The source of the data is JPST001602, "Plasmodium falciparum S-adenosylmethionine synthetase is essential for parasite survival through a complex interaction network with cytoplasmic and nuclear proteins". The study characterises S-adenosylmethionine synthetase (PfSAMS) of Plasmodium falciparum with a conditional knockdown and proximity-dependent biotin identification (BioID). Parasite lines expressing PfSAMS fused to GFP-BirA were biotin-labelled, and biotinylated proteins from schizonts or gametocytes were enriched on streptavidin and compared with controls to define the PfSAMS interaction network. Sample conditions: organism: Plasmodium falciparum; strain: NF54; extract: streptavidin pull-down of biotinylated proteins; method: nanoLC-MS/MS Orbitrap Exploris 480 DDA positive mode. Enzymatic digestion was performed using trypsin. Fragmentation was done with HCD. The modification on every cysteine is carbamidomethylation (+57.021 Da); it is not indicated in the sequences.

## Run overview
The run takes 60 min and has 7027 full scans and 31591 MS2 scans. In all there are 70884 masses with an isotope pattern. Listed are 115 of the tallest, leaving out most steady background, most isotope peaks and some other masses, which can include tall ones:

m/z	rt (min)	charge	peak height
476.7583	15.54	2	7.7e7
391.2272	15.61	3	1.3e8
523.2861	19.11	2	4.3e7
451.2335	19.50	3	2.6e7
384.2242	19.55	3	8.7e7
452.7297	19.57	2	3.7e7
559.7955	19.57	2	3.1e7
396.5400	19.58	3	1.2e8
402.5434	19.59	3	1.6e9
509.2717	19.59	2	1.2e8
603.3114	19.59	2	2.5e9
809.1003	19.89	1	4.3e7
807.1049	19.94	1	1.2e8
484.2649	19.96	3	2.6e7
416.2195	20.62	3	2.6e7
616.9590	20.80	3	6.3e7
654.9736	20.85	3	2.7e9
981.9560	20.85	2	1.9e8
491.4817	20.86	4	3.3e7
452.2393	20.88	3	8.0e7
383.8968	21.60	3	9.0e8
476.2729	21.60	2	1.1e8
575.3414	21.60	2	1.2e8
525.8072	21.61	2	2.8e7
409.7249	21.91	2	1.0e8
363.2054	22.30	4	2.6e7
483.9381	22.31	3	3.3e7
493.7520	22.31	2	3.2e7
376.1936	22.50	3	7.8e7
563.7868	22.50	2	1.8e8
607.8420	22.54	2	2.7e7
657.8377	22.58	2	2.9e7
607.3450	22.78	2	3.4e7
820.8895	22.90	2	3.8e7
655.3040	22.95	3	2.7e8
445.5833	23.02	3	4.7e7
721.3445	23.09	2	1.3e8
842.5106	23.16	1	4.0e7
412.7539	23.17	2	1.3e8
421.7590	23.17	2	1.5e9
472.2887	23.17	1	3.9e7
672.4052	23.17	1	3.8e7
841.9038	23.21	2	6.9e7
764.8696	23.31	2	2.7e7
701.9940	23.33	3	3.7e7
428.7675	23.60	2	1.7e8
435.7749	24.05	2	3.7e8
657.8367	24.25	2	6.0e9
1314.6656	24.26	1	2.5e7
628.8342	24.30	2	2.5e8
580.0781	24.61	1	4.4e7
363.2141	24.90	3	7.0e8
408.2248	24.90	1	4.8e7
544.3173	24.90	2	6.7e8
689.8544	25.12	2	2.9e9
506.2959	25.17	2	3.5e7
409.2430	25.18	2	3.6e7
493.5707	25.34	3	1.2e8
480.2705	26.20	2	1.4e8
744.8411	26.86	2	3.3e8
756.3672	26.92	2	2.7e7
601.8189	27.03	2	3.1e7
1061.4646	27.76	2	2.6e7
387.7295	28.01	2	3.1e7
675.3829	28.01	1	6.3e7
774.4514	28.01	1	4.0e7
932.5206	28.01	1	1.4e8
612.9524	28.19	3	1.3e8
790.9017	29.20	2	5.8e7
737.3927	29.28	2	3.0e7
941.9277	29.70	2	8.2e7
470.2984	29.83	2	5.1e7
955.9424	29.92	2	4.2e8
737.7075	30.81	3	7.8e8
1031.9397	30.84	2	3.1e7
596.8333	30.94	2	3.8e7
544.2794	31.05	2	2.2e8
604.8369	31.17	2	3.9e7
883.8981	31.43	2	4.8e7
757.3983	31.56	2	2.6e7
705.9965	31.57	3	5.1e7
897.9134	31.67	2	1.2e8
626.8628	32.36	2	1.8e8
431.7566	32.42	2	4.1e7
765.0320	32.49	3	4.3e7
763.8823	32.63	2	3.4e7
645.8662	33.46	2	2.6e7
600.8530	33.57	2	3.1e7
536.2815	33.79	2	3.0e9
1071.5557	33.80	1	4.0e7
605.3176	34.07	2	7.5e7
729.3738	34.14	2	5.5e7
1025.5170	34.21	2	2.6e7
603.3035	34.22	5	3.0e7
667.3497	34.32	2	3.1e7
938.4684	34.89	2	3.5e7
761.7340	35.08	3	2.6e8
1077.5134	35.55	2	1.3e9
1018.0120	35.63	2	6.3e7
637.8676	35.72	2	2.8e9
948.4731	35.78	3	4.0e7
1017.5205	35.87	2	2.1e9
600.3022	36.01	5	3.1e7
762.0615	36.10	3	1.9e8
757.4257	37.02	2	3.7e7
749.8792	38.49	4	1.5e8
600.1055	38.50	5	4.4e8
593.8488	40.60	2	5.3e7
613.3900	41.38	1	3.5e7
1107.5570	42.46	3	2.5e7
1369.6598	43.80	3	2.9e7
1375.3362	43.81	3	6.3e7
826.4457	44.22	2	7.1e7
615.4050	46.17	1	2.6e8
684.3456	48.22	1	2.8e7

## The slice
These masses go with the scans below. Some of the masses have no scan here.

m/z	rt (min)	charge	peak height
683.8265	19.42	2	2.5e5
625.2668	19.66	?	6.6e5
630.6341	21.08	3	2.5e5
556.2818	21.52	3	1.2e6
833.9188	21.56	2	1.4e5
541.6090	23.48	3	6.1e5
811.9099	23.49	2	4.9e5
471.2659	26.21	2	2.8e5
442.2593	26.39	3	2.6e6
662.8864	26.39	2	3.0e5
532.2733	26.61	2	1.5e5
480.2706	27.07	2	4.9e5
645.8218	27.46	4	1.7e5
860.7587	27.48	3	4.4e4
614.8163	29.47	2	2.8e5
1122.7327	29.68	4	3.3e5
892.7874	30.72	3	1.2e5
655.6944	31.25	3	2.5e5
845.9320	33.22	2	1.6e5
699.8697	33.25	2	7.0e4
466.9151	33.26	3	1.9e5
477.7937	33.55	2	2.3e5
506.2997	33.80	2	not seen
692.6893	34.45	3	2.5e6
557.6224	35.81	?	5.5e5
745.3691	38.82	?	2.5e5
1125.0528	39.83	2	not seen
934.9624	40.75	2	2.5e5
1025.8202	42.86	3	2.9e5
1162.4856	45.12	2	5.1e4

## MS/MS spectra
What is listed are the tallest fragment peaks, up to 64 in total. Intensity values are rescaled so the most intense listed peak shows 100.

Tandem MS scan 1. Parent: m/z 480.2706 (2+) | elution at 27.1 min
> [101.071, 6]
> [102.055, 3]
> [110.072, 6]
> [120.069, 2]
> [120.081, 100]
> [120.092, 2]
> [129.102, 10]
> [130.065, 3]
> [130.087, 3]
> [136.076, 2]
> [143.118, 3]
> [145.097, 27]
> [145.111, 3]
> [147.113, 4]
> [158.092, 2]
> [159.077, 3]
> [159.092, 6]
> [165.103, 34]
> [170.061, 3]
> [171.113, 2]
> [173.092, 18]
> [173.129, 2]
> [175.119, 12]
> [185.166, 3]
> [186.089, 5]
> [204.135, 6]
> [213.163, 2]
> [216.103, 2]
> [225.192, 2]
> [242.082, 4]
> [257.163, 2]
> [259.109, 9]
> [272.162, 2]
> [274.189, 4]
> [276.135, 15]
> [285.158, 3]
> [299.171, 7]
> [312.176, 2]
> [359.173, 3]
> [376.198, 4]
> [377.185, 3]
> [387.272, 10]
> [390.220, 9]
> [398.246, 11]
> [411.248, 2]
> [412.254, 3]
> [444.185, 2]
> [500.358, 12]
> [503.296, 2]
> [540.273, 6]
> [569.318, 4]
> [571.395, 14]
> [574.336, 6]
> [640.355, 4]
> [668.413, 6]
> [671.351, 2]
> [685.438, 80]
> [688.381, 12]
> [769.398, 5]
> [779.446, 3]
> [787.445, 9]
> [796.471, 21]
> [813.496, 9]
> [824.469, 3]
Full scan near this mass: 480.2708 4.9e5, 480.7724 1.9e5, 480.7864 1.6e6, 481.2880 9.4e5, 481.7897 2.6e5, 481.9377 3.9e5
Interpreted peaks:
147.11,y1 +K
204.14,y2 +G
503.30,y4 +LW
574.34,y5 +A
688.38,y6 +N
787.45,y7 +V
173.09,b2 +TA
272.16,b3 +V
129.10,y1-H2O
130.09,y1-NH3
671.35,y6-NH3
145.10,a2
159.09,immonium W
Ranking:
* TAVNALWGK (confident)
Likely interfering peptide: FQNALLVR, 2+, precursor 480.79. Ions: y1 175.12, y2 274.19, b2 276.14, y3 387.27, y4 500.36, y5 571.40, y6 685.44, y7 813.50

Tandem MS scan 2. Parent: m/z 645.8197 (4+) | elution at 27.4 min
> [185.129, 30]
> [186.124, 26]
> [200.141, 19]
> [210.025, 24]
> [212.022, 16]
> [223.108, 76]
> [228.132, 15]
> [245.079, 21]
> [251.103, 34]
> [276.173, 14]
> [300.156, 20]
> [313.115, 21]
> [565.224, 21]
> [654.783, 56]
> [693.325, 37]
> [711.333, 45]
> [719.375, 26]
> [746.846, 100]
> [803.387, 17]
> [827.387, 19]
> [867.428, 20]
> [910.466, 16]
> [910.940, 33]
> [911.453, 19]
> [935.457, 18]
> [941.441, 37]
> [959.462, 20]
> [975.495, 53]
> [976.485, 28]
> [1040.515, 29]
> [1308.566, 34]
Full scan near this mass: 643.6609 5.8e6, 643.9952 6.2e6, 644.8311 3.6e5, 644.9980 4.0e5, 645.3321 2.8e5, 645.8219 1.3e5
Interpreted peaks:
565.22,y4
693.33,y5 +K
935.46,y7 +EL
1308.57,y10 +DEE
654.78,y10²⁺
711.33,y11²⁺ +I
746.85,y12²⁺ +A
803.39,y13²⁺ +I
276.17,b2 +FK
975.50,b8
185.13,int(IA)
245.08,int(DE)
300.16,int(AID)
Ranking:
* FKEQITNNIAIDEEELKECEK (probable)

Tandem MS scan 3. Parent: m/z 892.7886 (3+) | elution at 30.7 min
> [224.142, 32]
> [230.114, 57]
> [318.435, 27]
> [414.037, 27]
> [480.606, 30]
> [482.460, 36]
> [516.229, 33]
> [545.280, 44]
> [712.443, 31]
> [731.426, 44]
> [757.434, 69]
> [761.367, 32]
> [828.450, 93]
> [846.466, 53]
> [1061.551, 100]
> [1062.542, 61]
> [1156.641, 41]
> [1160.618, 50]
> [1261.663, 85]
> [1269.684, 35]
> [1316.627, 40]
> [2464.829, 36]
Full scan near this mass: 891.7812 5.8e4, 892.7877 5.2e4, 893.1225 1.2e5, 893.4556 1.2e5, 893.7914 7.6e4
Interpreted peaks:
731.43,y7
846.47,y8 +D
1061.55,y10 +TN
1160.62,y11 +V
1261.66,y12 +T
545.28,b5
757.43,b7 +IV
1316.63,b12
828.45,y8-H2O
230.11,int(GAT)
Ranking:
* GMDKIIVSEDNNVTVTNDGATILEK (probable)

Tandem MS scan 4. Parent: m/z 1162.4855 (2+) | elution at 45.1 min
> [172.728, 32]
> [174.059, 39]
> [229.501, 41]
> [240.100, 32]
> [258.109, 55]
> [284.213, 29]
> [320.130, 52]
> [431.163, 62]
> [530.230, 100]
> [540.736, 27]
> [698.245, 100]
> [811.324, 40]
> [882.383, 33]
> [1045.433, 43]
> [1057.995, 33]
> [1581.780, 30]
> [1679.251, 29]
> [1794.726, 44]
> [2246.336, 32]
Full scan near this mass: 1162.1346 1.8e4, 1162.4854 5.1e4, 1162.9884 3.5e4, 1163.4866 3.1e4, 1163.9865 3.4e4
Interpreted peaks:
698.25,y5
811.32,y6 +I
1045.43,y8 +YA
1794.73,y14
174.06,b1 +[+42.0106]-M
431.16,b3 +EQ
530.23,b4 +V
240.10,int(EQ-H2O)
258.11,int(EQ)
Ranking:
* [+42.0106]-MEQVCDVFDIYAICACCK (probable)

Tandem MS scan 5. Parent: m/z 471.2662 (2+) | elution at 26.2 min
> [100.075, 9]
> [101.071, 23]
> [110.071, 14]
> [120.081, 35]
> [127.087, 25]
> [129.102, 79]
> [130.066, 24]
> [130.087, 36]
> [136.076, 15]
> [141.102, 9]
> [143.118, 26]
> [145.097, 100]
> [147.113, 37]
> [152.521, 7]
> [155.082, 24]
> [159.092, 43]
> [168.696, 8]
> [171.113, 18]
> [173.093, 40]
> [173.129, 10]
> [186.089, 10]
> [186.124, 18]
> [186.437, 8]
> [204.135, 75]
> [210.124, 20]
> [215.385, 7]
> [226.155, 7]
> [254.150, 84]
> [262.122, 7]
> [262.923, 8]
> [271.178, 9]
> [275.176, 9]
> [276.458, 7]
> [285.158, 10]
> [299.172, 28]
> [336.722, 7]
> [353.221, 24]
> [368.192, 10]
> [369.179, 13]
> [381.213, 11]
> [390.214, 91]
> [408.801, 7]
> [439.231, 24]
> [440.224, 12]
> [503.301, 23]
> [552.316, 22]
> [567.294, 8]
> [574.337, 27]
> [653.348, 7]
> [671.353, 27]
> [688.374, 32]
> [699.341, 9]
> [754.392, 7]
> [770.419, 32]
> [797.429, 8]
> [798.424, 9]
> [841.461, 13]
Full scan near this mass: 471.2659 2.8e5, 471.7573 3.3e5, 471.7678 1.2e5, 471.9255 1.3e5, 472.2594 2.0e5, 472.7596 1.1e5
Against scan 1, this peptide measures about 18.01 Da lighter. Shared peaks include scan 1's y1, y2, y4, y5 and y6. Moved by the same mass: scan 1's b2 to 155.08, b3 to 254.15.
Interpreted peaks:
147.11,y1 +K
204.14,y2 +G
390.21,y3 +W
503.30,y4 +L
574.34,y5 +A
688.37,y6 +N
155.08,b2 +T[-18.0106]A
254.15,b3 +V
368.19,b4 +N
439.23,b5 +A
552.32,b6 +L
129.10,y1-H2O
130.09,y1-NH3
186.12,y2-H2O
671.35,y6-NH3
770.42,y7-NH3
841.46,y8-NH3
127.09,a2
226.16,a3
143.12,int(AV-CO)
171.11,int(AV)
186.09,int(NA)
285.16,int(AVN)
299.17,int(NAL)
159.09,immonium W
Ranking:
* T[-18.0106]AVNALWGK (likely)

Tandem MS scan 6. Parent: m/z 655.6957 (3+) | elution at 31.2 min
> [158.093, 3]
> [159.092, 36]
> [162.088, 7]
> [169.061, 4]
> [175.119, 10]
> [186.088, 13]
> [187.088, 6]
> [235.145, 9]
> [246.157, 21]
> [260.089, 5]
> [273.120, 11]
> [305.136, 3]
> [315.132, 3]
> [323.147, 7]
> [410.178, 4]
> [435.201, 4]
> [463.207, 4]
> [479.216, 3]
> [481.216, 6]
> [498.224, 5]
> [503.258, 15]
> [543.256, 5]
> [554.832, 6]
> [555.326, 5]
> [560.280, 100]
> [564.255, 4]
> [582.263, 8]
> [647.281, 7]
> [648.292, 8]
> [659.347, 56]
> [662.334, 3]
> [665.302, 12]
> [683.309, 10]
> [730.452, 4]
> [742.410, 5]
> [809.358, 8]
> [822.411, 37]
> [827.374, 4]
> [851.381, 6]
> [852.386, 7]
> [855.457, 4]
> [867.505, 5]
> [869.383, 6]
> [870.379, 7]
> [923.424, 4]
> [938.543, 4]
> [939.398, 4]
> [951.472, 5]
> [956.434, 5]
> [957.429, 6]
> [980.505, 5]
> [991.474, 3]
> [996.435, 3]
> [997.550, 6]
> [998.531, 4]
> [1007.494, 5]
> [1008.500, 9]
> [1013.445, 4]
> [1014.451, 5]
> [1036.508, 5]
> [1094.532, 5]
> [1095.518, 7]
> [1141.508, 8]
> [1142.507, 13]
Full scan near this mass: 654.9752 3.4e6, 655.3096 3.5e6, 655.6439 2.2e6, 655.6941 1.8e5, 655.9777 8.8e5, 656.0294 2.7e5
Interpreted peaks:
742.41,y7
997.55,y10 +PSA
659.35,b7
855.46,b9 +PV
980.51,y10-NH3
Ranking:
* SASKGDLPVIPSAPVDLNGK (possible)
Likely interfering peptide: NAHSATTWSGQYVGGAEAR, 3+, precursor 654.98. Ions: y1 175.12, b2 186.09, y2 246.16, b3 323.15, b4 410.18, b5 481.22, y5 503.26, y6 560.28, b6 582.26, b7 683.31, y8 822.41, y10 1007.49, b10 1013.45, b11 1141.51

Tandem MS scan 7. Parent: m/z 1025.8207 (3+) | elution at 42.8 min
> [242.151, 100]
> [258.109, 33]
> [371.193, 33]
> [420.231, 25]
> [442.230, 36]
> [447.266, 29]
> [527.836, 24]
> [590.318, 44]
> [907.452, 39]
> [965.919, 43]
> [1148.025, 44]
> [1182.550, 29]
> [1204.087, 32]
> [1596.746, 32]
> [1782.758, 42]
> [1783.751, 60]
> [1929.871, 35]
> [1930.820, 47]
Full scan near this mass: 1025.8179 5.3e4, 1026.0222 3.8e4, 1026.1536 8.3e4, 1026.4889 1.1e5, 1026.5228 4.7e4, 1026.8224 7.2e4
Interpreted peaks:
590.32,y5
907.45,y7 +WM
1782.76,y15
1929.87,y16 +F
242.15,b2 +LQ
371.19,b3 +E
442.23,b4 +A
258.11,int(QE)
1783.75,y15+i
Ranking:
* LQEALDLYTVFGETDACELWMGEKEK (probable)

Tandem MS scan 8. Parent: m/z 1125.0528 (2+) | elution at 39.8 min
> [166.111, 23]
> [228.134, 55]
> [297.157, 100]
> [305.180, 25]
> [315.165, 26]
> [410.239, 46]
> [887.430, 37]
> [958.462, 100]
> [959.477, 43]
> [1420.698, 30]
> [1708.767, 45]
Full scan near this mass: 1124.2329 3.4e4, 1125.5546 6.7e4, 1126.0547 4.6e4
Interpreted peaks:
305.18,y3 +SAK
887.43,y8
958.46,y9 +A
1708.77,y15
228.13,b2 +NL
315.17,b3 +S
297.16,b3-H2O
410.24,b4-H2O
Ranking:
* NLSLLCEYQAVASANFYSAK (probable)

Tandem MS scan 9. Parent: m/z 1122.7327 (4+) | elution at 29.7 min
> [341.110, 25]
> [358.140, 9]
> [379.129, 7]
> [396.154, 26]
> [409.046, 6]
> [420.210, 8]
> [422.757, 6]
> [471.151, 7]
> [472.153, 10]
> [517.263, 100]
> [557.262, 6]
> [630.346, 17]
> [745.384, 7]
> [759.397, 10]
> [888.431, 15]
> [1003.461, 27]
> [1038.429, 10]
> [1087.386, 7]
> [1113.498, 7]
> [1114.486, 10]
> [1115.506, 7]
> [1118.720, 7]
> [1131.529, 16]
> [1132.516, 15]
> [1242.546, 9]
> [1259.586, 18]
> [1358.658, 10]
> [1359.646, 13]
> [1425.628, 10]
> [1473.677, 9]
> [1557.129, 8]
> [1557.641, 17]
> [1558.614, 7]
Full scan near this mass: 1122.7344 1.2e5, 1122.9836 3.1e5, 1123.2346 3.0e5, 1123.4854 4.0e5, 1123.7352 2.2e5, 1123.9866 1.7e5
Interpreted peaks:
420.21,y4
517.26,y5 +P
630.35,y6 +L
759.40,y7 +E
888.43,y8 +E
1003.46,y9 +D
1131.53,y10 +Q
1259.59,y11 +Q
1358.66,y12 +V
1473.68,y13 +D
358.14,b3 +QND
1113.50,y10-H2O
1114.49,y10-NH3
557.26,y10-H2O²⁺
1242.55,y11-NH3
341.11,b3-NH3
472.15,b4-NH3
1557.13,b25-NH3²⁺
1557.64,b25-NH3²⁺+i
Ranking:
* QNDMEDQEDNEEYKFEEENKEDLLDVQQDEELPSEGK (probable)

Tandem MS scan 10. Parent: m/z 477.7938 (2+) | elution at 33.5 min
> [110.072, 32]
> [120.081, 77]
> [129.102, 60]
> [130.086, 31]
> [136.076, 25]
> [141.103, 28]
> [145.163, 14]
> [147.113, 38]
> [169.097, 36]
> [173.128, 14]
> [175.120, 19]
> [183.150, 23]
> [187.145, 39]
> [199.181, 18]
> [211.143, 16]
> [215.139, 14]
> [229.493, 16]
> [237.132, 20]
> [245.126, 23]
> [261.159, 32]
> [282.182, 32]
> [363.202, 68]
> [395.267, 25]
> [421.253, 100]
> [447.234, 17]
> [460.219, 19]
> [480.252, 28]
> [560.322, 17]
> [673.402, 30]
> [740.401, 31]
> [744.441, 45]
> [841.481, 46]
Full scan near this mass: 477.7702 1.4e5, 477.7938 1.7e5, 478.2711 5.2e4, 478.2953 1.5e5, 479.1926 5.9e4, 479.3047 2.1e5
Interpreted peaks:
147.11,y1 +K
261.16,y2 +N
447.23,y3 +W
560.32,y4 +L
673.40,y5 +L
744.44,y6 +A
841.48,y7 +P
421.25,y7²⁺
211.14,b2 +LP
282.18,b3 +A
395.27,b4 +L
129.10,y1-H2O
130.09,y1-NH3
183.15,a2
141.10,int(PA-CO)
169.10,int(PA)
Ranking:
* LPALLWNK (confident)

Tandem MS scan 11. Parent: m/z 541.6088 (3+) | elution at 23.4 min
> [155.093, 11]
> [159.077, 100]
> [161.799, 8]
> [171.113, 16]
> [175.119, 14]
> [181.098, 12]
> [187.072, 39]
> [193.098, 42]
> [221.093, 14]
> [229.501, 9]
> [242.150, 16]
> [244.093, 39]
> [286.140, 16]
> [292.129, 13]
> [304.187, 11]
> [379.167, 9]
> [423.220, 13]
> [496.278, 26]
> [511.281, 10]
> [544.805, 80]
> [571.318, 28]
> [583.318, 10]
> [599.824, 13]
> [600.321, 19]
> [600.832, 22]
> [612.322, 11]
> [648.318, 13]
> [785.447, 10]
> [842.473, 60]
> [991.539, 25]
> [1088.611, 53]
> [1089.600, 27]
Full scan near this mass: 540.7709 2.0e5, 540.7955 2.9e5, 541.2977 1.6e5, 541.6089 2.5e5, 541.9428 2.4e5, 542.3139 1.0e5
Interpreted peaks:
991.54,y8
496.28,y8²⁺
1088.61,y9 +P
544.81,y9²⁺
187.07,b2 +DA
244.09,b3 +G
599.82,y10-H2O²⁺
600.32,y10-NH3²⁺
159.08,a2
193.10,int(GY-CO)
221.09,int(GY)
292.13,int(YQ)
Ranking:
* DAGYQPPLDEKYVK (probable)

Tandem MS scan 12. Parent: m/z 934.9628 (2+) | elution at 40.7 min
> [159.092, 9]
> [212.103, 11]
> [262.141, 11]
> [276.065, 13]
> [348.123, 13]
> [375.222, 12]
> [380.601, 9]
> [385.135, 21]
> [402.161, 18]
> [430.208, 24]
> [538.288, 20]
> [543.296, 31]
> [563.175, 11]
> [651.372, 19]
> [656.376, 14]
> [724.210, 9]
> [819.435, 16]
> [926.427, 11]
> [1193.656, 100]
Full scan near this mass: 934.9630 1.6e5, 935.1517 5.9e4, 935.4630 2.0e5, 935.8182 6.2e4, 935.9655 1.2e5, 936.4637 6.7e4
Interpreted peaks:
262.14,y2 +DK
375.22,y3 +L
538.29,y4 +Y
651.37,y5 +I
1193.66,y10
563.18,b5
385.14,b4-H2O
212.10,int(PN)
276.07,int(DC)
430.21,int(PNFA)
543.30,int(PNFAI)
656.38,int(PNFAII)
Ranking:
* ESADCIPNFAIIYLDK (probable)

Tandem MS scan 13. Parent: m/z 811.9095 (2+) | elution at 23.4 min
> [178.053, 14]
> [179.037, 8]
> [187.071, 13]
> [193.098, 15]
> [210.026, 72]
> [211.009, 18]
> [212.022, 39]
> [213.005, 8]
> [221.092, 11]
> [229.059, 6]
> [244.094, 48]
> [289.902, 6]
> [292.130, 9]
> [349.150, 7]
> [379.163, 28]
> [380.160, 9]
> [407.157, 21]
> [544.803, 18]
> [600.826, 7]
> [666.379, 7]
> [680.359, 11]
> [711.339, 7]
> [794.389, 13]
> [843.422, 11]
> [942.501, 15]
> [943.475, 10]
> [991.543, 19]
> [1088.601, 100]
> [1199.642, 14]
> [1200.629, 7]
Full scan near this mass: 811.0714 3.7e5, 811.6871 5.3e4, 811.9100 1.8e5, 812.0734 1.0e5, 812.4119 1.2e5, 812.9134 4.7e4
Same neutral mass as scan 11, in a different charge state and at about the same time. The peaks in common include that scan's b2, b3, y8, y9 and y9²⁺.
Interpreted peaks:
666.38,y5
991.54,y8 +PLD
1088.60,y9 +P
544.80,y9²⁺
187.07,b2 +DA
244.09,b3 +G
407.16,b4 +Y
1199.64,y10-NH3
379.16,a4
193.10,int(GY-CO)
221.09,int(GY)
292.13,int(YQ)
349.15,int(GYQ)
680.36,int(PPLDEK)
Ranking:
* DAGYQPPLDEKYVK (probable)

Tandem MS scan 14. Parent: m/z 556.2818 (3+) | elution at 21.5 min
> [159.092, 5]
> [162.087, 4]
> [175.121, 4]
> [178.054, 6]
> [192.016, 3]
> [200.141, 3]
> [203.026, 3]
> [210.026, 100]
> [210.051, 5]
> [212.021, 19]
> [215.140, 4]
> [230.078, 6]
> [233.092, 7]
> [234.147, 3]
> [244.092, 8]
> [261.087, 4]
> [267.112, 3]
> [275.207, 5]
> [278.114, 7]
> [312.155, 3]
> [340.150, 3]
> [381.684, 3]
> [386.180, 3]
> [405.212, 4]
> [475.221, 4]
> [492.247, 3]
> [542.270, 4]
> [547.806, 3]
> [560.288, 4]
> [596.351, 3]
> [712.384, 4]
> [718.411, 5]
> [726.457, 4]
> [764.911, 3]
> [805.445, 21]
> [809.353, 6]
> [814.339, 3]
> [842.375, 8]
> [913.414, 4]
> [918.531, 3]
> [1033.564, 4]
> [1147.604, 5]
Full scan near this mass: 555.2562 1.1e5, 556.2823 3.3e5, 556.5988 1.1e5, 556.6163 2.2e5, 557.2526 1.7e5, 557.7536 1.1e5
Interpreted peaks:
275.21,y2 +KK
718.41,y6
805.45,y7 +S
918.53,y8 +I
1147.60,y10 +DN
278.11,b2 +YN
261.09,b2-NH3
Ranking:
* YNEIDNISNESIKK (probable)

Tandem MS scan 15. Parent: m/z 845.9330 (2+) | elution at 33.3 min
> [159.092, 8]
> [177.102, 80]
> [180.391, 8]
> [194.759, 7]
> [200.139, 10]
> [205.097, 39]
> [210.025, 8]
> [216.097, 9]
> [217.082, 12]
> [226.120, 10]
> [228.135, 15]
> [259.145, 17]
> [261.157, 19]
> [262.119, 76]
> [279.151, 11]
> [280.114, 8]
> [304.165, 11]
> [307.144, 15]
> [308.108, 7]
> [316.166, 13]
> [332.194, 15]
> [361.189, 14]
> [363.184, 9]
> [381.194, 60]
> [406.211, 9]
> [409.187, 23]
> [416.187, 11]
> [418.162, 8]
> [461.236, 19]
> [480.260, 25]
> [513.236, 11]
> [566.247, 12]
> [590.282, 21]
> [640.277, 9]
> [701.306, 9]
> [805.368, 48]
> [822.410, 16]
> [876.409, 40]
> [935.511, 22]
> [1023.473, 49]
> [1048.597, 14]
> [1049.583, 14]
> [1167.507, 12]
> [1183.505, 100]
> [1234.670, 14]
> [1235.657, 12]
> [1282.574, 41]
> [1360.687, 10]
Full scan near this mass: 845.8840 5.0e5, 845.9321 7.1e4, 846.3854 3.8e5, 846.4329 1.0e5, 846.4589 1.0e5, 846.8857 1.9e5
Interpreted peaks: -
Ranking: not identified
Seems to contain ions of: GFGFVCFASQEEANK, 2+, precursor 845.88. Ions: b2 205.10, y2 261.16, b3 262.12, y3 332.19, b4 409.19, y4 461.24, y5 590.28, y7 805.37, y8 876.41, y9 1023.47, y10 1183.51, y11 1282.57

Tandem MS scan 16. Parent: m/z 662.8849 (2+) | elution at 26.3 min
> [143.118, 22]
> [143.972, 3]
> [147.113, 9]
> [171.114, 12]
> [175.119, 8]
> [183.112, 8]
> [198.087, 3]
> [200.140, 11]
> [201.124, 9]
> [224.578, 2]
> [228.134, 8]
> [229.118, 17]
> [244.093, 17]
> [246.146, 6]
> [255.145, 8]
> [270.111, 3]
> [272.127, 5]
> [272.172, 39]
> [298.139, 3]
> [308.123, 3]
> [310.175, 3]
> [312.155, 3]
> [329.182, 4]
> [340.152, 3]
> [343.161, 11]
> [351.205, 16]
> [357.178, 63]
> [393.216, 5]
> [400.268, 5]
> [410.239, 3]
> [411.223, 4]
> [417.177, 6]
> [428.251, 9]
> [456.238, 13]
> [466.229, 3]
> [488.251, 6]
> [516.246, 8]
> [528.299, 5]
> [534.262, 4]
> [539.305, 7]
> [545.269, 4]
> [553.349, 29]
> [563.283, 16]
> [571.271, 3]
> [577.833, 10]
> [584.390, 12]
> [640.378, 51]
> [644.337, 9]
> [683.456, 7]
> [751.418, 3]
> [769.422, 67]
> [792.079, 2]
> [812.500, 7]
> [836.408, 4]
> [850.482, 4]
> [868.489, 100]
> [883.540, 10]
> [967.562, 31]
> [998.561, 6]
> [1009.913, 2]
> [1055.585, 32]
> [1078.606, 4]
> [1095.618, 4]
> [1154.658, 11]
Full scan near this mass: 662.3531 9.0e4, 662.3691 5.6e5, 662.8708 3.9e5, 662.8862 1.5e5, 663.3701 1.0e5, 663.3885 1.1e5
Interpreted peaks:
175.12,y1 +R
272.17,y2 +P
400.27,y3 +K
584.39,y5 +AL
683.46,y6 +V
812.50,y7 +E
883.54,y8 +A
998.56,y9 +D
1055.59,y10 +G
528.30,y10²⁺
1154.66,y11 +V
577.83,y11²⁺
171.11,b2 +GI
255.15,y2-NH3
143.12,a2
244.09,int(GDA)
272.13,int(VGD)
343.16,int(VGDA)
Ranking:
* GIVGDAEVALKPR (confident)
Likely interfering peptide: LDQVVESPAIPR, 2+, precursor 662.37. Ions: b2 229.12, b3 357.18, y5 553.35, y6 640.38, y7 769.42, y8 868.49, y9 967.56, y10 1095.62

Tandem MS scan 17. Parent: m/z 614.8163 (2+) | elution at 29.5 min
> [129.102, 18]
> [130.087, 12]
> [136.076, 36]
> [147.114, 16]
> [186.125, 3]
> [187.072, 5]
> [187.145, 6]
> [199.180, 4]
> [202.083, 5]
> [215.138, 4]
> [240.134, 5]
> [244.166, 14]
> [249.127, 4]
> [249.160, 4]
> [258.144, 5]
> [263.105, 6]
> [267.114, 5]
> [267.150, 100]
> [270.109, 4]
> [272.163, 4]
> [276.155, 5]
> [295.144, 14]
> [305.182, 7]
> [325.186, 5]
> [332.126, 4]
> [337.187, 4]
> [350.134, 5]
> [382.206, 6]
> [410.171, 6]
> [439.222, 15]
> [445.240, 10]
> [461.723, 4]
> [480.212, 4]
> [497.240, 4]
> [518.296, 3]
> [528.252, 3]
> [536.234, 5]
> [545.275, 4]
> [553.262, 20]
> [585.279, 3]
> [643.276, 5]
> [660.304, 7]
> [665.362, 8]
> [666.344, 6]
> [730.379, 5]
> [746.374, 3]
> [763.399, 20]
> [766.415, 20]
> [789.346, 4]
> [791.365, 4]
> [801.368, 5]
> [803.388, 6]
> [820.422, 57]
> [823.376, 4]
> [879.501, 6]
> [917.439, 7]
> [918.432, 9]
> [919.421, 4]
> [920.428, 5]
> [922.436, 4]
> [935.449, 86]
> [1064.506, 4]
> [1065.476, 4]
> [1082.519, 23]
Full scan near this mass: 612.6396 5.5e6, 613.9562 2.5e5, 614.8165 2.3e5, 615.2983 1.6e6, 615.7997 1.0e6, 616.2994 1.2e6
Interpreted peaks:
147.11,y1 +K
305.18,y3 +TG
518.30,y5 +NV
665.36,y6 +F
766.42,y7 +T
879.50,y8 +I
187.07,b2 +EG
350.13,b3 +Y
1082.52,b10
129.10,y1-H2O
130.09,y1-NH3
186.13,y2-H2O
332.13,b3-H2O
1064.51,b10-H2O
1065.48,b10-NH3
240.13,int(VTG-H2O)
258.14,int(VTG)
136.08,immonium Y
Ranking:
* EGYITFNVTGK (confident)
Likely interfering peptide: FFDGPLNYEK, 2+, precursor 615.30. Ions: y2 276.16, b2 295.14, b3 410.17, y3 439.22, y4 553.26, y5 666.34, y6 763.40, y7 820.42, y8 935.45

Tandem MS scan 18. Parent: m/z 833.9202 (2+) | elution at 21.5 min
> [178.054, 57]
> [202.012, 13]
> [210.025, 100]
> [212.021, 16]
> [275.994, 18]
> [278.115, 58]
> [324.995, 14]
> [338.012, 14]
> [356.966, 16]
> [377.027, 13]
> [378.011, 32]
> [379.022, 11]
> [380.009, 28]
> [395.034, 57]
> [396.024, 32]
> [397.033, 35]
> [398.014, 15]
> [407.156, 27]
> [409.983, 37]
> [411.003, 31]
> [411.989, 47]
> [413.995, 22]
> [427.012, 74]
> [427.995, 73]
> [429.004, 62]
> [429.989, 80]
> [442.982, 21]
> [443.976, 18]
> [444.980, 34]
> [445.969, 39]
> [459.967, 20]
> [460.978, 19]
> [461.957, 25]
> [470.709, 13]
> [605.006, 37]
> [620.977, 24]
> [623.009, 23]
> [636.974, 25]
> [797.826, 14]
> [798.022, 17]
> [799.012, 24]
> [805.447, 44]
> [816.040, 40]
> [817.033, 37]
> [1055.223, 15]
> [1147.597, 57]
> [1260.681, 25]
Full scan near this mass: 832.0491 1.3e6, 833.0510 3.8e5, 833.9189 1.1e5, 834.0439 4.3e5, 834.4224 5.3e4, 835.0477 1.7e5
The same neutral mass as scan 14, in a different charge state and at about the same time. The peaks in common include scan 14's b2, y7 and y10.
Interpreted peaks:
805.45,y7
1147.60,y10 +DNI
1260.68,y11 +I
278.12,b2 +YN
407.16,b3 +E
Ranking:
* YNEIDNISNESIKK (probable)

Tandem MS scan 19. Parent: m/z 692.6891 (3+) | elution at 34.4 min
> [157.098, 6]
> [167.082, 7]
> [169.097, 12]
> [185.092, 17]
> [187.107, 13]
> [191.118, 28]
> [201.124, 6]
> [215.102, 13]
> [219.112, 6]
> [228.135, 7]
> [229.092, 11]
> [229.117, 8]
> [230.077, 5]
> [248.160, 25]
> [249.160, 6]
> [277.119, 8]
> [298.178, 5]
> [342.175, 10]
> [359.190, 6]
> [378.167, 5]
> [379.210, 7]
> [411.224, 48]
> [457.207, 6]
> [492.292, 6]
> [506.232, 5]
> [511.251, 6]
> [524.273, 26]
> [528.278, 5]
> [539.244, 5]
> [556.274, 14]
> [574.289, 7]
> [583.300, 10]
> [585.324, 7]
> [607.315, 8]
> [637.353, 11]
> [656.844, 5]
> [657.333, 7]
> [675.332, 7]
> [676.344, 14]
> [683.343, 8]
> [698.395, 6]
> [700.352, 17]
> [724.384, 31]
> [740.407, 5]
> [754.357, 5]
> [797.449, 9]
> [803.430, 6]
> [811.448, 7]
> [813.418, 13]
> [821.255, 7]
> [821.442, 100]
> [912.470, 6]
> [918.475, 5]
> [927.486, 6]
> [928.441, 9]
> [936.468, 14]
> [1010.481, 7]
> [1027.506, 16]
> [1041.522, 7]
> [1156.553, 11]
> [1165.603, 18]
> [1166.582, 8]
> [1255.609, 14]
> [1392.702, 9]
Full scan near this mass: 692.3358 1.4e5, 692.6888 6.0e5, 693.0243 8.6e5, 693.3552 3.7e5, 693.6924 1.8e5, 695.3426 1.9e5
Interpreted peaks:
248.16,y2 +TK
524.27,y4 +FE
637.35,y5 +I
724.38,y6 +S
821.44,y7 +P
411.22,y7²⁺
936.47,y8 +D
1392.70,y12
215.10,b2 +VD
556.27,b5 +NNL
797.45,b7 +KI
912.47,b8 +D
1027.51,b9 +D
1255.61,b11 +LD
359.19,y3-H2O
803.43,y7-H2O
574.29,y10-NH3²⁺
539.24,b5-NH3
1010.48,b9-NH3
187.11,a2
528.28,a5
157.10,int(PS-CO)
167.08,int(PS-H2O)
185.09,int(PS)
201.12,int(SI)
228.14,int(NL)
229.09,int(NN)
229.12,int(ID)
230.08,int(DN)
277.12,int(FE)
298.18,int(PSI)
342.18,int(NNL)
378.17,int(FET)
457.21,int(DNNL)
675.33,int(PSIFET)
Ranking:
* VDNNLKIDDLDPSIFETK (confident)

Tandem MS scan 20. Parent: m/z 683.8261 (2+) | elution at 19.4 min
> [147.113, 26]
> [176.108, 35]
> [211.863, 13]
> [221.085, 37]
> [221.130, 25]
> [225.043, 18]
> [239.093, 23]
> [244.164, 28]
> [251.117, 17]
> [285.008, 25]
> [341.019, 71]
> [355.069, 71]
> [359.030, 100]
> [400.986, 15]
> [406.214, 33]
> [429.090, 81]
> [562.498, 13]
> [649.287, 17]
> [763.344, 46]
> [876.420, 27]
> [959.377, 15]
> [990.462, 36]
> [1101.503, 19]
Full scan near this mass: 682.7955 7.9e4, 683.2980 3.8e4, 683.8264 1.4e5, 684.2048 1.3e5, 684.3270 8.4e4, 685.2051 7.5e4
Interpreted peaks:
147.11,y1 +K
406.21,y3 +MQ
649.29,y5 +NE
763.34,y6 +N
876.42,y7 +L
990.46,y8 +N
1101.50,y9-NH3
221.13,a2
Ranking:
* FTQNLNNEMQK (confident)

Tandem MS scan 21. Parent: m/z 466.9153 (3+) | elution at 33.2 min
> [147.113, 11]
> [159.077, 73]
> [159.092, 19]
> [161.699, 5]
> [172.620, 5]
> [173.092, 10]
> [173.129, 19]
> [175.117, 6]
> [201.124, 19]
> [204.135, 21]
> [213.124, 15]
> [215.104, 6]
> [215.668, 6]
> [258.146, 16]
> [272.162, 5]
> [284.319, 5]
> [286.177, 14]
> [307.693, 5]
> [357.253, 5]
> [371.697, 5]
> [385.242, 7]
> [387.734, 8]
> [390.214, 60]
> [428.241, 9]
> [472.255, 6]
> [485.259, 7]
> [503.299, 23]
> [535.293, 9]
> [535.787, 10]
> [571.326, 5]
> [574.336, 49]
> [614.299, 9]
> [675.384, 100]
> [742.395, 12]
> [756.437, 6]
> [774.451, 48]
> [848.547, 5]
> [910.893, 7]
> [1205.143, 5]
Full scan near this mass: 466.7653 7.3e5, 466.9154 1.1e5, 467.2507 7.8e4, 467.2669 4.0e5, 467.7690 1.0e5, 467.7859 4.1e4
Interpreted peaks:
175.12,y1 +R
485.26,y3 +YF
614.30,y4 +E
742.40,y5 +K
371.70,y5²⁺
428.24,y6²⁺ +L
535.29,y8²⁺ +DV
Ranking:
* ESIDVLKEYFR (probable)

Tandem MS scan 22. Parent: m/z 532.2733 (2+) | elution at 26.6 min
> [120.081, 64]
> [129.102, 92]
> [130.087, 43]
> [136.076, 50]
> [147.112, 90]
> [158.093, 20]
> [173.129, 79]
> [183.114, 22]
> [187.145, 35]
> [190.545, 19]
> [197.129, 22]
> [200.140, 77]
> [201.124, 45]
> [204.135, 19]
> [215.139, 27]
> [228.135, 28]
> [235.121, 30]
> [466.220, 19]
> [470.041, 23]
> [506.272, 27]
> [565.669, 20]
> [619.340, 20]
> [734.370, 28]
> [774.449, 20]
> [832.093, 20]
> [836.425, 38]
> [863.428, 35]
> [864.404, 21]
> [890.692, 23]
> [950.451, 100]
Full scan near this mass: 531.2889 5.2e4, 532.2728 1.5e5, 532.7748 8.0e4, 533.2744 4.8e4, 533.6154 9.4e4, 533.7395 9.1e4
Interpreted peaks:
147.11,y1 +K
506.27,y4 +DMI
619.34,y5 +I
734.37,y6 +D
863.43,y7 +E
950.45,y8 +S
201.12,b2 +LS
129.10,y1-H2O
130.09,y1-NH3
183.11,b2-H2O
173.13,a2
Ranking:
* LSEDIDMIK (confident)

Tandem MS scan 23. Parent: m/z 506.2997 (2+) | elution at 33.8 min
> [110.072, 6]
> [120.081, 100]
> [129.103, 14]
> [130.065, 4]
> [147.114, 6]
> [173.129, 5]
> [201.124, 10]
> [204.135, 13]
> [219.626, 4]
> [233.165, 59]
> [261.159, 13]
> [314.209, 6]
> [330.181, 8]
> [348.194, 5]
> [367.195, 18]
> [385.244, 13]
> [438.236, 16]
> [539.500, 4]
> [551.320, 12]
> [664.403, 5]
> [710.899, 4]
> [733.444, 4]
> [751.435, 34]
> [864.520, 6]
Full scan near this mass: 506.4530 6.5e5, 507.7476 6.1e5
Interpreted peaks:
147.11,y1 +K
204.14,y2 +G
367.20,y3 +Y
438.24,y4 +A
551.32,y5 +I
664.40,y6 +L
751.44,y7 +S
864.52,y8 +L
261.16,b2 +FL
348.19,b3 +S
129.10,y1-H2O
330.18,b3-H2O
233.17,a2
173.13,int(LS-CO)
201.12,int(LS)
314.21,int(LSL)
385.24,int(SLIA)
120.08,immonium F
Ranking:
* FLSLIAYGK (confident)

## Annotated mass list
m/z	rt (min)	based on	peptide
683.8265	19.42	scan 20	FTQNLNNEMQK
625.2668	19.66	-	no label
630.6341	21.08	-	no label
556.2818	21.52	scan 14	YNEIDNISNESIKK
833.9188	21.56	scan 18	YNEIDNISNESIKK
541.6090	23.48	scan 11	DAGYQPPLDEKYVK
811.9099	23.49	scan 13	DAGYQPPLDEKYVK
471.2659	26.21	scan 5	T[-18.0106]AVNALWGK (uncertain)
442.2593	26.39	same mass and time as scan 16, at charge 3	GIVGDAEVALKPR
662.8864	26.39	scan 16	GIVGDAEVALKPR
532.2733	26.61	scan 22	LSEDIDMIK
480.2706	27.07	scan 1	TAVNALWGK
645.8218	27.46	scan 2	FKEQITNNIAIDEEELKECEK
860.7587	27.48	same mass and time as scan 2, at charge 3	FKEQITNNIAIDEEELKECEK
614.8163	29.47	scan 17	EGYITFNVTGK
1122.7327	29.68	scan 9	QNDMEDQEDNEEYKFEEENKEDLLDVQQDEELPSEGK
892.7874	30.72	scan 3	GMDKIIVSEDNNVTVTNDGATILEK
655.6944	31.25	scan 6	SASKGDLPVIPSAPVDLNGK (uncertain)
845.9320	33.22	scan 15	no label
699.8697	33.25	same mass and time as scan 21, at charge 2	ESIDVLKEYFR
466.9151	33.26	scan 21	ESIDVLKEYFR
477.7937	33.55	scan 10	LPALLWNK
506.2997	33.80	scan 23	FLSLIAYGK
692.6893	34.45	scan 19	VDNNLKIDDLDPSIFETK
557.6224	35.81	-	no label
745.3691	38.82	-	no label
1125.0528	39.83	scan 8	NLSLLCEYQAVASANFYSAK
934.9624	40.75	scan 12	ESADCIPNFAIIYLDK
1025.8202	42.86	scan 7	LQEALDLYTVFGETDACELWMGEKEK
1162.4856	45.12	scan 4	[+42.0106]-MEQVCDVFDIYAICACCK